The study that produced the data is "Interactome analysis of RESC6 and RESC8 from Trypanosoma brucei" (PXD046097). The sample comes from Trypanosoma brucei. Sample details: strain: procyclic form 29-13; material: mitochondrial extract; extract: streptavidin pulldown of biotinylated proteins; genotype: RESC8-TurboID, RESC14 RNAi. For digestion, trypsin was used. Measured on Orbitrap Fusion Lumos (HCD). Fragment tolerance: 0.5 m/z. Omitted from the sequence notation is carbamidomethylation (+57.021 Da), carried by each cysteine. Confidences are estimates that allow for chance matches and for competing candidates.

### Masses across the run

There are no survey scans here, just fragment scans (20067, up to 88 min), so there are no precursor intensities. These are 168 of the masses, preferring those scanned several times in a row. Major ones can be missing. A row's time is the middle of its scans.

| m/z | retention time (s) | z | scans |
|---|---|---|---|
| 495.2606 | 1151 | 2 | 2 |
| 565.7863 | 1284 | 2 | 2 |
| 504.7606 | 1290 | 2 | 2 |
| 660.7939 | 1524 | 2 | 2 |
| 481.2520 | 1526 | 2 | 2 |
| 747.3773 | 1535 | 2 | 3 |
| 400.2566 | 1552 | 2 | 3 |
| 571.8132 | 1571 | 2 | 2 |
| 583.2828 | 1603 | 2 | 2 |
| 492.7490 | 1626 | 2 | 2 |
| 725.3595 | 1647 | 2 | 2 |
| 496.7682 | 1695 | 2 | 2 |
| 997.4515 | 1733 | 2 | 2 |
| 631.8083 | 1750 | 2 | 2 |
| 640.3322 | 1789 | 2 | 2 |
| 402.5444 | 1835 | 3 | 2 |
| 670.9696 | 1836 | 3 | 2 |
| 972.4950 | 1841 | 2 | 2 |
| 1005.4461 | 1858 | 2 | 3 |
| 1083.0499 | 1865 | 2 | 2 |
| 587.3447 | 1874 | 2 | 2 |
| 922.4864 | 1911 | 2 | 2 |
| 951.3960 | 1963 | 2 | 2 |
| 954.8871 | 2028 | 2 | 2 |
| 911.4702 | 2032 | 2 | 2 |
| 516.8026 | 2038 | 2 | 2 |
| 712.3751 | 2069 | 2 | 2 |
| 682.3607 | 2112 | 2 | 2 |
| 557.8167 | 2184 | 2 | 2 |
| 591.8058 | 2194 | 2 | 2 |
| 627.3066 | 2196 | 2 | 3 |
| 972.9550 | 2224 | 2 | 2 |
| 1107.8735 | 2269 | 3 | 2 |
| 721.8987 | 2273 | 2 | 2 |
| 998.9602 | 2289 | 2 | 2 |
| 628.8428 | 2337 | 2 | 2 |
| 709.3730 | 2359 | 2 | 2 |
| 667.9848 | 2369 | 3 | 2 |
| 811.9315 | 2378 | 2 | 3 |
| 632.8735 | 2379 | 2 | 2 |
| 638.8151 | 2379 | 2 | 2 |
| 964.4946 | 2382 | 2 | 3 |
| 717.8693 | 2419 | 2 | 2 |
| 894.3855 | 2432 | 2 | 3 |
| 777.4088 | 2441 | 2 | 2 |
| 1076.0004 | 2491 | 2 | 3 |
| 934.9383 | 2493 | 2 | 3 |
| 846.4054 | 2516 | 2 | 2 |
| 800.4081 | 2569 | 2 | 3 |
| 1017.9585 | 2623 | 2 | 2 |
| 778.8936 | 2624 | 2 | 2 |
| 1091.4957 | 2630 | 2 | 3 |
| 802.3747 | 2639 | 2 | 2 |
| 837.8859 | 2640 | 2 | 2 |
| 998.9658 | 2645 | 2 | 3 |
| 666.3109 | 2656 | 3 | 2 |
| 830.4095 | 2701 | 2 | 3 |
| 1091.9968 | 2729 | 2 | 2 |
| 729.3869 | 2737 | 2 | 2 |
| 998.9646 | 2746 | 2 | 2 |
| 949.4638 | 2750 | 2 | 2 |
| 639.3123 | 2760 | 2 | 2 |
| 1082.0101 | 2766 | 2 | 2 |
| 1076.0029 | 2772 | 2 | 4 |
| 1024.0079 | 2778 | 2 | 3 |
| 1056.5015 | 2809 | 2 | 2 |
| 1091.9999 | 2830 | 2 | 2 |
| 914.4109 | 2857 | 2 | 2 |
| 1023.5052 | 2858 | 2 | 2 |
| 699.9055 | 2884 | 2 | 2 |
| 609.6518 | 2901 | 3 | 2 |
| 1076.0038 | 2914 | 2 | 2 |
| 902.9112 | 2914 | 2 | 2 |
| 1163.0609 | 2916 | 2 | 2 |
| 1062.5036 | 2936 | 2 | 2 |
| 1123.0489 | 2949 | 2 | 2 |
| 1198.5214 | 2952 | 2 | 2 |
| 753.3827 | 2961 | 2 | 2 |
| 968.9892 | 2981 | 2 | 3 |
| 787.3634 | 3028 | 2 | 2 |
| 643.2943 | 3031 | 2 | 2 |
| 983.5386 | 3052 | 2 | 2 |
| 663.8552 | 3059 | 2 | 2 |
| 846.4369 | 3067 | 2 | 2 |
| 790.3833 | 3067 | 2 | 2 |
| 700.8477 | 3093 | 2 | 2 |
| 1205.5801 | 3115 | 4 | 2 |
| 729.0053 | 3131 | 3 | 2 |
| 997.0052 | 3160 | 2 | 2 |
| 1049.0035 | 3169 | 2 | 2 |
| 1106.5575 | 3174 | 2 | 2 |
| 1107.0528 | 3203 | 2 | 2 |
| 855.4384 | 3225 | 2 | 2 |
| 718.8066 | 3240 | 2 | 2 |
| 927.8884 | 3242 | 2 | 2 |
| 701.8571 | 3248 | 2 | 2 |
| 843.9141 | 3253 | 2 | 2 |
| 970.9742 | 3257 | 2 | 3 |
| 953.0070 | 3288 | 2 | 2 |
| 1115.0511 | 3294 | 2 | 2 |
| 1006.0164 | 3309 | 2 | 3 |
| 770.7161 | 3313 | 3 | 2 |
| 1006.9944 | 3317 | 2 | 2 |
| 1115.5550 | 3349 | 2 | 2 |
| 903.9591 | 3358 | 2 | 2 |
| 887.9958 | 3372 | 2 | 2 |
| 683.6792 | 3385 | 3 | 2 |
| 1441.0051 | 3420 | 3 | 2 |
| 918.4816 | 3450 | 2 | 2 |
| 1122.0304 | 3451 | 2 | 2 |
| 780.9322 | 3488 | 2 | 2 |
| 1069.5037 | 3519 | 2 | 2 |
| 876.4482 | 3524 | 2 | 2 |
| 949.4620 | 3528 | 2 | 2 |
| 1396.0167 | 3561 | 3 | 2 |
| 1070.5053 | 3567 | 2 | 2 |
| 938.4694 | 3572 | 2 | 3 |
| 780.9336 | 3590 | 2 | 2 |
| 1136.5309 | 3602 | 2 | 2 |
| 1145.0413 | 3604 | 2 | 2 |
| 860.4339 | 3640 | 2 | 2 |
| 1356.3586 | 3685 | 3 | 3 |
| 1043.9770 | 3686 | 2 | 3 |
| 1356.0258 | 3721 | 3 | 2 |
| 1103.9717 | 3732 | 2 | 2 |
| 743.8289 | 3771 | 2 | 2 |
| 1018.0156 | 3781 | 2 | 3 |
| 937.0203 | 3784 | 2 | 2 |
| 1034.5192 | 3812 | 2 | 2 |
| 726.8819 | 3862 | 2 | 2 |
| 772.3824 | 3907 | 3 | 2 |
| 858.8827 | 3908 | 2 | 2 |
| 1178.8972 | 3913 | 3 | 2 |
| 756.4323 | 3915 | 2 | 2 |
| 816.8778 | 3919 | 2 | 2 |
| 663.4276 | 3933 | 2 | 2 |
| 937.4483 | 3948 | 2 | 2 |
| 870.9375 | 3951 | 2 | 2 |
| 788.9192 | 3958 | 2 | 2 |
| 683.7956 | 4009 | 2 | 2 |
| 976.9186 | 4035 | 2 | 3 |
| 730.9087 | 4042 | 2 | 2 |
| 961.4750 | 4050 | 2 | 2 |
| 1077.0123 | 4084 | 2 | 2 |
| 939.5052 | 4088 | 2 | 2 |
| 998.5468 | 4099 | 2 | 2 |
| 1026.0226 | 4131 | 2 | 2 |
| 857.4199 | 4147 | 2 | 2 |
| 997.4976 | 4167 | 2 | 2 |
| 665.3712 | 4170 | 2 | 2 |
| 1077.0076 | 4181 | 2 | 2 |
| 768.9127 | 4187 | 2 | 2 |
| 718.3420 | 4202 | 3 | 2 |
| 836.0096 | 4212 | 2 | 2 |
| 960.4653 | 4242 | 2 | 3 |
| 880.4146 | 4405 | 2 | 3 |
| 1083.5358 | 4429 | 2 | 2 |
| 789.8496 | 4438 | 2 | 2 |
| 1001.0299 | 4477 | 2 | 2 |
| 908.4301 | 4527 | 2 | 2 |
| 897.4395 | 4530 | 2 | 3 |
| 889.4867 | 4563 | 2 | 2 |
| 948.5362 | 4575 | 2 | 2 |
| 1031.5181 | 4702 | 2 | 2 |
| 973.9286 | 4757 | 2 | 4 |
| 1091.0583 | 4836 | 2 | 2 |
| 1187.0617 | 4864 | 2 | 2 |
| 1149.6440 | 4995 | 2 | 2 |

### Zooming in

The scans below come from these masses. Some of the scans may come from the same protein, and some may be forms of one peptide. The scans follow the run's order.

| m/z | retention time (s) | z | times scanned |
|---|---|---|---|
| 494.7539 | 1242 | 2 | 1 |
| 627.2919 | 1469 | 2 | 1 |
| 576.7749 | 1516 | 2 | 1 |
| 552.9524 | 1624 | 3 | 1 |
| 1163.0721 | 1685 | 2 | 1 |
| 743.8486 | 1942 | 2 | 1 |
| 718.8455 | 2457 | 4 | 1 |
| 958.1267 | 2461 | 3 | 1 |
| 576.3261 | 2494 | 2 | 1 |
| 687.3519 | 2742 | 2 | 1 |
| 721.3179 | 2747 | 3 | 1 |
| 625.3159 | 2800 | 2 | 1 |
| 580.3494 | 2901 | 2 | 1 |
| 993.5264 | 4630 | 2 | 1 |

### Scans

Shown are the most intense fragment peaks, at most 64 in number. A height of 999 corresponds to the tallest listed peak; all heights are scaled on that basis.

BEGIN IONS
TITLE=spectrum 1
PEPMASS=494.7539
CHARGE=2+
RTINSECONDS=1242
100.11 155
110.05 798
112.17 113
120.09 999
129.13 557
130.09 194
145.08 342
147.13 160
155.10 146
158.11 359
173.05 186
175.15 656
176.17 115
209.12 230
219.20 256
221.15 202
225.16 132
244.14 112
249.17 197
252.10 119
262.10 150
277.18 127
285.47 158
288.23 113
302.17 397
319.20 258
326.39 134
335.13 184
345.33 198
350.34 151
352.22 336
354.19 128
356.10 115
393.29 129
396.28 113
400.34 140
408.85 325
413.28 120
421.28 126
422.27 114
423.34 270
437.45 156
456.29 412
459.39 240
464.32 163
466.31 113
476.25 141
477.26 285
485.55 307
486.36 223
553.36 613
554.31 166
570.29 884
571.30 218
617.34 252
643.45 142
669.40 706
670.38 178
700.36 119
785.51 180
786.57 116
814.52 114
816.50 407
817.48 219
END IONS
What it could be: {"ATFVNHSGR": 0.99}
Source protein: Microtubule-associated protein 2 (Tb10.v4.0052, Q4FKN8)
Ions assigned: 120.09 imm(F), 570.29 y5, 110.05 imm(H), 669.40 y6, 175.15 y1, 456.29 y4, 816.50 y7, 302.17 b3-H2O, 158.11 y1-NH3, 145.08 a2, 408.85 y7++, 485.55 precursor-H2O++, 319.20 y3, 459.39 y8++, 817.48 y7 isotope, 571.30 y5 isotope, 173.05 b2, 155.10 b2-H2O, 814.52 b8

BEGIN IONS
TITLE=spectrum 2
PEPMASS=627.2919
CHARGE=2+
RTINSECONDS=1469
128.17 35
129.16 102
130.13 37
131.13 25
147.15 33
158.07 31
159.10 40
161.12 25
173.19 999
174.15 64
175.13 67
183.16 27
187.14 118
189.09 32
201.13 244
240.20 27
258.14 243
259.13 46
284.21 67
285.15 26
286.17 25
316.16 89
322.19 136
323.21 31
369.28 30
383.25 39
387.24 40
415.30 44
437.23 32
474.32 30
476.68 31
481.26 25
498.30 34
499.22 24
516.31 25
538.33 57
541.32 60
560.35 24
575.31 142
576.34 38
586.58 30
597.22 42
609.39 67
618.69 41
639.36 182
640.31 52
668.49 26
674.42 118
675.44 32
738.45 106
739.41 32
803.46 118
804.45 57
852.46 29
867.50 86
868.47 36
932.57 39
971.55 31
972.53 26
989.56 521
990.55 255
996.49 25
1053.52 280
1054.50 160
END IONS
What it could be: {"TVGEEVTTDM[+15.9949]R": 0.99}
Source protein: Microtubule-associated protein 2 (Tb10.v4.0052, Q4FKN8)
Ions assigned: 173.19 a2, 1053.52 y9, 201.13 b2, 258.14 b3, 639.36 y5, 1054.50 y9 isotope, 322.19 y2, 738.45 y6, 867.50 y7, 175.13 y1, 538.33 y4, 640.31 y5 isotope, 387.24 b4, 932.57 b9, 868.47 y7 isotope, 498.30 b5-H2O, 739.41 y6 isotope, 437.23 y3, 158.07 y1-NH3, 369.28 b4-H2O, 183.16 b2-H2O, 240.20 b3-H2O, 516.31 b5, 996.49 y8

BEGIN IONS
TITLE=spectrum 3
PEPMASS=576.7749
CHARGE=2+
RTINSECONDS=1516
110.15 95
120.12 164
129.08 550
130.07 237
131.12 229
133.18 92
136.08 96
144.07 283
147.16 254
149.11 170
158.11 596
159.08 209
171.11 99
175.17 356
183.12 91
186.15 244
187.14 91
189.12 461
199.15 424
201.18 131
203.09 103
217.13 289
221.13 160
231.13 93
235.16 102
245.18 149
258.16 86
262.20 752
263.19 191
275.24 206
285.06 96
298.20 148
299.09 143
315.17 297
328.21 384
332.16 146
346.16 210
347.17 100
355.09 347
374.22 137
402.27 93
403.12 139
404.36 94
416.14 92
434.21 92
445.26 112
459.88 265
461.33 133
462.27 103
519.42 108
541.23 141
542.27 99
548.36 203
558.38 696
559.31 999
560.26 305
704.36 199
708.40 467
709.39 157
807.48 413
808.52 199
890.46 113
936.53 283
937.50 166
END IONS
What it could be: {"DTEVCSWKK": 0.99}
Source protein: Glucose transporter (Tb10.6k15.2020, Q38AB8) (or a close relative)
Ions assigned: 129.08 y1-H2O, 708.40 y5, 189.12 a2, 199.15 b2-H2O, 807.48 y6, 328.21 b3-H2O, 355.09 y5++, 217.13 b2, 936.53 y7, 147.16 y1, 346.16 b3, 275.24 y2, 548.36 y4, 808.52 y6 isotope, 937.50 y7 isotope, 709.39 y5 isotope, 461.33 y3, 445.26 b4, 519.42 y8++

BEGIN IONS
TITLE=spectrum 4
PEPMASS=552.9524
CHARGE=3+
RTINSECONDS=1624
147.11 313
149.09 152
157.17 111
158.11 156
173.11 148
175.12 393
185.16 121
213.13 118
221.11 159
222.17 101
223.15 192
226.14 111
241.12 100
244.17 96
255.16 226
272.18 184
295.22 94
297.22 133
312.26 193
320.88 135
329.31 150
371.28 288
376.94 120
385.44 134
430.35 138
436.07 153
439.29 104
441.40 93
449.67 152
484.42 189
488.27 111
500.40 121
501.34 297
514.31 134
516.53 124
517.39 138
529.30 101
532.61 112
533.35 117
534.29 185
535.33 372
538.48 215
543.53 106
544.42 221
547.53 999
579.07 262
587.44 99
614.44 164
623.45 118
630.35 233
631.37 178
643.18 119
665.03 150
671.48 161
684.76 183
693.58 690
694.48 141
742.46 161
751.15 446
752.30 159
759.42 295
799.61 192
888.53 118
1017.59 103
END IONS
What it could be: {"RDVLREEEEATGPR": 0.99}
Source protein: Microtubule-associated protein 2 (Tb10.v4.0052, Q4FKN8)
Ions assigned: 693.58 y12++ or b12++, 751.15 y13++, 175.12 y1, 501.34 y5, 759.42 y7, 371.28 b3, 579.07 b9++, 630.35 y6, 255.16 b2-NH3 or y2-NH3, 312.26 y3-NH3, 484.42 b4, 272.18 y2 or b2, 614.44 b10++, 158.11 y1-NH3, 329.31 y3, 665.03 b11++, 430.35 y4, 320.88 b5++, 385.44 b6++, 514.31 b8++, 888.53 y8, 623.45 b5-NH3, 157.17 y1-H2O, 1017.59 y9, 587.44 y10++, 244.17 a2

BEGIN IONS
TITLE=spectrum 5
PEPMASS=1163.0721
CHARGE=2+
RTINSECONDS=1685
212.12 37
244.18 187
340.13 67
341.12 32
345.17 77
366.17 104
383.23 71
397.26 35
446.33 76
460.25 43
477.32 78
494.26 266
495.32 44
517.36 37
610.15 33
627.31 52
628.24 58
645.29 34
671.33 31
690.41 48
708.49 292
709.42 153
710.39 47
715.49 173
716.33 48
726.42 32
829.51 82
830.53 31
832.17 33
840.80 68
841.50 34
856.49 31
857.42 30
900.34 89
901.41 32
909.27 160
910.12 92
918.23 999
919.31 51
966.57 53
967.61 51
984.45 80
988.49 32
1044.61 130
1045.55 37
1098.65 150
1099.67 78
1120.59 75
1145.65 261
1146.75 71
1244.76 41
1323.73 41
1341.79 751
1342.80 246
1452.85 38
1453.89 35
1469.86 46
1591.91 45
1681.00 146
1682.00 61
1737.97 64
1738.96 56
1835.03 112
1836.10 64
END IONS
What it could be: {"TSSTNPGPNQPVTGSANPTATTPK": 0.99}
Source protein: Uncharacterized protein (Tb08.10K10.780, Q57YR1)
Ions assigned: 918.23 y19++, 1341.79 y14, 1145.65 y12, 1342.80 y14 isotope, 244.18 y2, 715.49 y7, 909.27 y19-H2O++, 1681.00 y17, 1044.61 y11, 1835.03 y19, 829.51 y8, 984.45 b10, 345.17 y3, 446.33 y4, 1146.75 y12 isotope, 1737.97 y18, 1836.10 y19 isotope, 1682.00 y17 isotope, 628.24 b7-NH3, 1738.96 y18 isotope, 966.57 b10-H2O, 627.31 b7-H2O, 716.33 y7 isotope, 1469.86 y15, 1323.73 y14-H2O, 1244.76 y13, 1452.85 y15-NH3, 517.36 y5, 1045.55 y11 isotope, 1453.89 y15-NH3 isotope, 645.29 b7, 726.42 y15-H2O++, 671.33 y14++, 830.53 y8 isotope, 856.49 b9

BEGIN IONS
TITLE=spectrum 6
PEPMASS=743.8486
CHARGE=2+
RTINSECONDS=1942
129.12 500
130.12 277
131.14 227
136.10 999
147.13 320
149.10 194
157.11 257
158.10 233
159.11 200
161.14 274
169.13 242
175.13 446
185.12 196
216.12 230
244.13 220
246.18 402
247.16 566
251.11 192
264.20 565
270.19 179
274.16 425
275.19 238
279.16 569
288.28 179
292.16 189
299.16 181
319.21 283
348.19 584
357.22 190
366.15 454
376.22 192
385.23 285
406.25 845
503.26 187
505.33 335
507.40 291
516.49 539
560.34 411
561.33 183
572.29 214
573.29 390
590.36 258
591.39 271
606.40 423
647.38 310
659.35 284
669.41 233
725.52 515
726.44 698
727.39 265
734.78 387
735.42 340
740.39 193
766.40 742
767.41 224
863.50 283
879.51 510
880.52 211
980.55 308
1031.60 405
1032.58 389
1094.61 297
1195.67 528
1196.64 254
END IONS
What it could be: {"QYTNTLCTVSGDK": 0.99}
Source protein: Uncharacterized protein (Tb10.61.2920, Q388K3)
Ions assigned: 136.10 imm(Y), 406.25 y4, 766.40 y7, 264.20 a2, 1195.67 y11, 879.51 y8, 129.12 y1-H2O, 274.16 b2-H2O, 606.40 y6, 734.78 precursor-H2O++, 505.33 y5, 147.13 y1, 980.55 y9, 1094.61 y10, 507.40 b4, 319.21 y3, 863.50 b7-H2O, 591.39 b5-NH3, 590.36 b5-H2O, 1196.64 y11 isotope, 767.41 y7 isotope, 244.13 y2-H2O, 880.52 y8 isotope, 376.22 b3-NH3, 292.16 b2

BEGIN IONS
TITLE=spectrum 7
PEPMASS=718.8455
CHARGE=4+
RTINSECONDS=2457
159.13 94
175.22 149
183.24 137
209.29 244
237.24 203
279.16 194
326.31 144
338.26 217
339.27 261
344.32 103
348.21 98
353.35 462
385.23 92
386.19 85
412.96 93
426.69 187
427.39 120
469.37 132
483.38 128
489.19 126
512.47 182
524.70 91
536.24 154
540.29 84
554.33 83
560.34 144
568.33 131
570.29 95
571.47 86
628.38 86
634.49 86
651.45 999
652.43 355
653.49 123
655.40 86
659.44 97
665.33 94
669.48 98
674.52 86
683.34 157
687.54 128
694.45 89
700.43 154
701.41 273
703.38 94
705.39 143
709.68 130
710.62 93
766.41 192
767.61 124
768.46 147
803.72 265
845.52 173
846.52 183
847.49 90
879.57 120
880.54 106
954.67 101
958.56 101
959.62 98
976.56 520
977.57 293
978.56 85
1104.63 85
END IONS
What it could be: {"HVDESHFLTTTHEAYKPIDPSEYR": 0.99}
Source protein: Microtubule-associated protein 2 (Tb10.v4.0052, Q4FKN8)
Ions assigned: 651.45 y5, 976.56 y8, 353.35 b6++, 652.43 y5 isotope, 977.57 y8 isotope, 803.72 b14++, 209.29 a2, 338.26 y2, 237.24 b2, 766.41 y6, 175.22 y1, 705.39 b6, 568.33 b5, 483.38 b8++, 879.57 y7, 958.56 y8-H2O, 954.67 y16++, 703.38 b12++ or b18+++, 694.45 b12-H2O++, 1104.63 y9, 540.29 a5, 554.33 y4

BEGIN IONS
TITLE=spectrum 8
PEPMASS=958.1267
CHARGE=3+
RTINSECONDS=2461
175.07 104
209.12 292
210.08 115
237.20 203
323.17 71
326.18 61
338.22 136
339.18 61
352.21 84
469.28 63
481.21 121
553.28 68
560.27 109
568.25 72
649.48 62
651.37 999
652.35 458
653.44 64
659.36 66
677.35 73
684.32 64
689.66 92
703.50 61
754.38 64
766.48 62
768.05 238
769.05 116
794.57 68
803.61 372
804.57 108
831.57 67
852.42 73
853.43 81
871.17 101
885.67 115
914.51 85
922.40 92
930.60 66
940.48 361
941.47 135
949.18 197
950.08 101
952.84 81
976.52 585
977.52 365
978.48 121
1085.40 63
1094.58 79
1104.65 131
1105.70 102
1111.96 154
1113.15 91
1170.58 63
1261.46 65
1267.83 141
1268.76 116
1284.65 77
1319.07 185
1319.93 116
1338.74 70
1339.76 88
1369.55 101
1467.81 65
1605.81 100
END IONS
The same neutral mass as scan 7, in a different charge state and at about the same time. Recurring here: that scan's b5, b14++, y1, y2, y5, y6, y8 and y9.
What it could be: {"HVDESHFLTTTHEAYKPIDPSEYR": 0.99}
Source protein: Microtubule-associated protein 2 (Tb10.v4.0052, Q4FKN8)
Ions assigned: 651.37 y5, 976.52 y8, 652.35 y5 isotope, 803.61 b14++, 977.52 y8 isotope, 209.12 a2, 768.05 b13++, 237.20 b2, 949.18 b16++, 1319.07 y22++, 1111.96 b19++, 1267.83 y10, 338.22 y2, 1104.65 y9, 481.21 b4, 1268.76 y10 isotope, 175.07 y1, 1105.70 y9 isotope, 1605.81 b14, 352.21 b3, 853.43 y14++, 677.35 a6, 852.42 b7, 568.25 b5, 1338.74 y11, 1261.46 y21++, 1467.81 y12, 469.28 b12+++, 766.48 y6, 703.50 b12++, 326.18 y5++

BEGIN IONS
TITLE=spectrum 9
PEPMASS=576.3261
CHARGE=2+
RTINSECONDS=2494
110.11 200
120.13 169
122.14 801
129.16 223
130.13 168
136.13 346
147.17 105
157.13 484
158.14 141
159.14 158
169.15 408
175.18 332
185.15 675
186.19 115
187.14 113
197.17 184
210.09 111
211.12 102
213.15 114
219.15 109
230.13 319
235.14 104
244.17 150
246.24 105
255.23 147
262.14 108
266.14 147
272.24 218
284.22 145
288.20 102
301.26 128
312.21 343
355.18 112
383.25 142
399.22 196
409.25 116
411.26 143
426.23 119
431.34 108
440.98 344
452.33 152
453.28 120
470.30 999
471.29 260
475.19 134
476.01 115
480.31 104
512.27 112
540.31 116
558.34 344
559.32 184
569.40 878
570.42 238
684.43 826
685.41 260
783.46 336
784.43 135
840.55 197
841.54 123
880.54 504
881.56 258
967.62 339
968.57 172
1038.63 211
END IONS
What it could be: {"IASPVDVPTPR": 0.99}
Source protein: Glucose transporter (Tb10.6k15.2020, Q38AB8)
Ions assigned: 470.30 y4, 569.40 y5, 684.43 y6, 185.15 b2, 880.54 y8, 157.13 a2 or y1-H2O, 440.98 y8++, 967.62 y9, 783.46 y7, 175.18 y1, 471.29 y4 isotope, 685.41 y6 isotope, 881.56 y8 isotope, 570.42 y5 isotope, 272.24 y2 or b3, 1038.63 y10, 968.57 y9 isotope, 452.33 y4-H2O, 244.17 a3, 255.23 y2-NH3 or b3-NH3, 784.43 y7 isotope

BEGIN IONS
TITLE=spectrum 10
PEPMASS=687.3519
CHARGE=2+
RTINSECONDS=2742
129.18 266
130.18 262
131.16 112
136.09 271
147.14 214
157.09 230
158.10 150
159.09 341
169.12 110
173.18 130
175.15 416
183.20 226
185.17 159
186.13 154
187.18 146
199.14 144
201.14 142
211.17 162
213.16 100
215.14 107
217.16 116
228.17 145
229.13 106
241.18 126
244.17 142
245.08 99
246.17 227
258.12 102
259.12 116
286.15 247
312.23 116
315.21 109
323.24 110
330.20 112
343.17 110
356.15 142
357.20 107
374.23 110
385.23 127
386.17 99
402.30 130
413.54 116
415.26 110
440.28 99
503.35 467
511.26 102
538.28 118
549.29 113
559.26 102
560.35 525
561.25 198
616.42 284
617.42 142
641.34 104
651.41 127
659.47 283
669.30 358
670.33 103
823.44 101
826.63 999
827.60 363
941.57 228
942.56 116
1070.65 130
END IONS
What it could be: {"SSEEDPIITLNR": 0.99}
Source protein: Mitochondrial DNA polymerase I protein B, putative (Tb11.02.2300, Q385U8)
Ions assigned: 826.63 y7, 503.35 y4, 175.15 y1 or b2, 827.60 y7 isotope, 616.42 y5, 286.15 b3-H2O, 157.09 b2-H2O, 941.57 y8, 147.14 a2, 617.42 y5 isotope, 402.30 y3, 1070.65 y9, 385.23 y3-NH3, 942.56 y8 isotope, 415.26 b4-H2O

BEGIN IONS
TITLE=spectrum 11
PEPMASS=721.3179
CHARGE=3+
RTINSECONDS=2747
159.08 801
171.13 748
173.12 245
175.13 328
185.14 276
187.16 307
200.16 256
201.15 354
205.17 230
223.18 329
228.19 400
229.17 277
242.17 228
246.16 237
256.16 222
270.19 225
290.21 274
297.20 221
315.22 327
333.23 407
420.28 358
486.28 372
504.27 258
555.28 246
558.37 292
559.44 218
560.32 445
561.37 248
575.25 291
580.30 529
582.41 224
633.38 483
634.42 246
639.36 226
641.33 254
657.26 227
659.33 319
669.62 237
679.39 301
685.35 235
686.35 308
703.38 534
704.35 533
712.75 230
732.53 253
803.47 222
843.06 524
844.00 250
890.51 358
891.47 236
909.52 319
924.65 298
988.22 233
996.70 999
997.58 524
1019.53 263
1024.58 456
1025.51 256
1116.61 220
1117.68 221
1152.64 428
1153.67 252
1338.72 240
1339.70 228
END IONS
What it could be: {"AVGSYGCEWKDTEVCSWK": 0.99}
Source protein: Glucose transporter (Tb10.6k15.2020, Q38AB8) (or a close relative)
Ions assigned: 996.70 y16++, 159.08 imm(W), 171.13 b2, 580.30 y4, 843.06 y13++, 1024.58 y8, 1152.64 y9, 333.23 y2, 228.19 b3, 420.28 y3, 315.22 b4, 909.52 y7, 679.39 y5, 924.65 y14++, 200.16 a3, 1025.51 y8 isotope, 1153.67 y9 isotope, 1338.72 y10, 1339.70 y10 isotope, 297.20 b4-H2O

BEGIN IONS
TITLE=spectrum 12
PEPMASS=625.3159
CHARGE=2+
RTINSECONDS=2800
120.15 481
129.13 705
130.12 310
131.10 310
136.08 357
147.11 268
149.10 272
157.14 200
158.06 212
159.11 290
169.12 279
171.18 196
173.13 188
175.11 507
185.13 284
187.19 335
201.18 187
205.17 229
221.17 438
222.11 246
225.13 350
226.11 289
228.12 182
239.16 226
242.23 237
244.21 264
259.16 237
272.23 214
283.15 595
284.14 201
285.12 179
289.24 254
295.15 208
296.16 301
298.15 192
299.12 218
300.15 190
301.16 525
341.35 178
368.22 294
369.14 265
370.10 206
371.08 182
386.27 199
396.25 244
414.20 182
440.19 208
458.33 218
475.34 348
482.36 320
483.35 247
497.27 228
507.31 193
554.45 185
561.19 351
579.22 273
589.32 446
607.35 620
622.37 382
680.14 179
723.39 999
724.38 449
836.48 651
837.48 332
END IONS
What it could be: {"EGNLITFGENR": 0.99}
Source protein: Regulator of chromosome condensation (Tb08.10K10.390, Q57YT1)
Ions assigned: 723.39 y6, 836.48 y7, 283.15 b3-H2O, 301.16 b3, 175.11 y1, 120.15 imm(F), 724.38 y6 isotope, 622.37 y5, 475.34 y4 or y8++, 187.19 b2, 837.48 y7 isotope, 159.11 a2, 169.12 b2-H2O, 289.24 y2, 396.25 b4-H2O, 157.14 y1-H2O, 386.27 a4, 414.20 b4

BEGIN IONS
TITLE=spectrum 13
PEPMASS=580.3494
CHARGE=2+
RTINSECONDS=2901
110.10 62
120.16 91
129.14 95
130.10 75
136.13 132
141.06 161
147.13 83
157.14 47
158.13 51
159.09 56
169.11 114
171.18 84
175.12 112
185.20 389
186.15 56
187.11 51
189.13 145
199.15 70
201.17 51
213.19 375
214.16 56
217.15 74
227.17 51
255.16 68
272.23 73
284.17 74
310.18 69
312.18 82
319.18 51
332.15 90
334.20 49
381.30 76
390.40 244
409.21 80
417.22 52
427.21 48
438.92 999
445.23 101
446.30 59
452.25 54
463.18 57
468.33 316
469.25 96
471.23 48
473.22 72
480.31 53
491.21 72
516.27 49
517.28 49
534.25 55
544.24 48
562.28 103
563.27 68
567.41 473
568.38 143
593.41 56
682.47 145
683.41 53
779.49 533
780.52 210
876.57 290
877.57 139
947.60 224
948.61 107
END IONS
What it could be: {"LVAPPDVPVPR": 0.99}
Source protein: Mitochondrial RNA binding complex 1 subunit (Tb04.1D20.380, Q57Y19)
Ions assigned: 438.92 y8++, 779.49 y7, 567.41 y5, 185.20 a2, 213.19 b2, 468.33 y4, 876.57 y8, 390.40 y7++, 947.60 y9, 780.52 y7 isotope, 682.47 y6, 568.38 y5 isotope, 877.57 y8 isotope, 175.12 y1, 948.61 y9 isotope, 469.25 y4 isotope, 381.30 b4, 272.23 y2, 255.16 y2-NH3, 593.41 b6, 683.41 y6 isotope, 158.13 y1-NH3, 157.14 y1-H2O

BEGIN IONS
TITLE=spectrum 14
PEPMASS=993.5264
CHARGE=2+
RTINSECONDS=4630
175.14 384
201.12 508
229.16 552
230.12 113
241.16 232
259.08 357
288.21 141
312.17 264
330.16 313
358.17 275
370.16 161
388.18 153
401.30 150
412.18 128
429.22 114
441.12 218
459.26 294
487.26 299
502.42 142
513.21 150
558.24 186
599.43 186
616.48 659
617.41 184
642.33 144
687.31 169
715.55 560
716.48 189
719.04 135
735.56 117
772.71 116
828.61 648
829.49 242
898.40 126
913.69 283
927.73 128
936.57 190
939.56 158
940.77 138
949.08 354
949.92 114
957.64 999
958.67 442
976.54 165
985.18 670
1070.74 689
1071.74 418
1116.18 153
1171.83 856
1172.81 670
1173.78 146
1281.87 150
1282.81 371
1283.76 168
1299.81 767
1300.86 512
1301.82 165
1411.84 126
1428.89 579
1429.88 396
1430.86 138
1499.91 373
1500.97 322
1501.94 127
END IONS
What it could be: {"VEEEAEQTLELVNTLIR": 0.99}
Source protein: Uncharacterized protein (Tb08.10K10.780, Q57YR1)
Ions assigned: 957.64 y8, 1171.83 y10, 1299.81 y11, 1070.74 y9, 1172.81 y10 isotope, 616.48 y5, 828.61 y7, 1428.89 y12, 715.55 y6, 229.16 b2, 1300.86 y11 isotope, 201.12 a2, 958.67 y8 isotope, 1071.74 y9 isotope, 1429.88 y12 isotope, 175.14 y1, 1499.91 y13, 1282.81 y11-NH3, 1500.97 y13 isotope, 330.16 a3, 487.26 b4, 459.26 a4, 358.17 b3, 829.49 y7 isotope, 716.48 y6 isotope, 558.24 b5, 599.43 y5-NH3, 617.41 y5 isotope, 687.31 b6, 1283.76 y11-NH3 isotope, 939.56 y8-H2O, 1281.87 y11-H2O, 401.30 y3, 502.42 y4, 288.21 y2, 1411.84 y12-NH3, 898.40 b8-H2O

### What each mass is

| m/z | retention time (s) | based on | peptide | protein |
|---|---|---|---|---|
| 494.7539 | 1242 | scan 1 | ATFVNHSGR | Microtubule-associated protein 2 (Q4FKN8) |
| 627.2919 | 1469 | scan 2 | TVGEEVTTDM[+15.9949]R | Microtubule-associated protein 2 (Q4FKN8) |
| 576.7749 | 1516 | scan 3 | DTEVCSWKK | Glucose transporter (Q38AB8) (or a close relative) |
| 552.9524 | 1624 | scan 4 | RDVLREEEEATGPR | Microtubule-associated protein 2 (Q4FKN8) |
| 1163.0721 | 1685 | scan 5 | TSSTNPGPNQPVTGSANPTATTPK | Tb08.10K10.780 |
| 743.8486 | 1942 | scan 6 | QYTNTLCTVSGDK | Uncharacterized protein (Q388K3) |
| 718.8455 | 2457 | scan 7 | HVDESHFLTTTHEAYKPIDPSEYR | Microtubule-associated protein 2 (Q4FKN8) |
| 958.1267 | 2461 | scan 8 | HVDESHFLTTTHEAYKPIDPSEYR | Microtubule-associated protein 2 (Q4FKN8) |
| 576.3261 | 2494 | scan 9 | IASPVDVPTPR | Glucose transporter (Q38AB8) |
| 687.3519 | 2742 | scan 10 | SSEEDPIITLNR | Mitochondrial DNA polymerase I protein B, putative (Q385U8) |
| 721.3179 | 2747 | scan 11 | AVGSYGCEWKDTEVCSWK | Glucose transporter (Q38AB8) (or a close relative) |
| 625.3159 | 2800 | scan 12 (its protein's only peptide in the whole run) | EGNLITFGENR | Tb08.10K10.390 (rests on one peptide) |
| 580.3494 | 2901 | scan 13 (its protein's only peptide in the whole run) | LVAPPDVPVPR | Tb04.1D20.380 (rests on one peptide) |
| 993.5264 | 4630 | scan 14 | VEEEAEQTLELVNTLIR | Tb08.10K10.780 |

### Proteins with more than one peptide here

- Scans 1, 2, 4, 7 and 8: 4 peptides of Microtubule-associated protein 2 (Tb10.v4.0052, Q4FKN8). These scans cover residues 8-42, 2627-2640 and 4868-4876 of its 4880 residues.
- Scans 3, 9 and 11: 3 peptides of Glucose transporter (Tb10.6k15.2020, Q38AB8). These scans cover residues 81-99 and 518-528 of its 529 residues. 2 of the peptides could also come from a close relative.
- Scans 5 and 14: 2 peptides of Uncharacterized protein (Tb08.10K10.780, Q57YR1). These scans cover residues 23-46 and 127-143 of its 189 residues.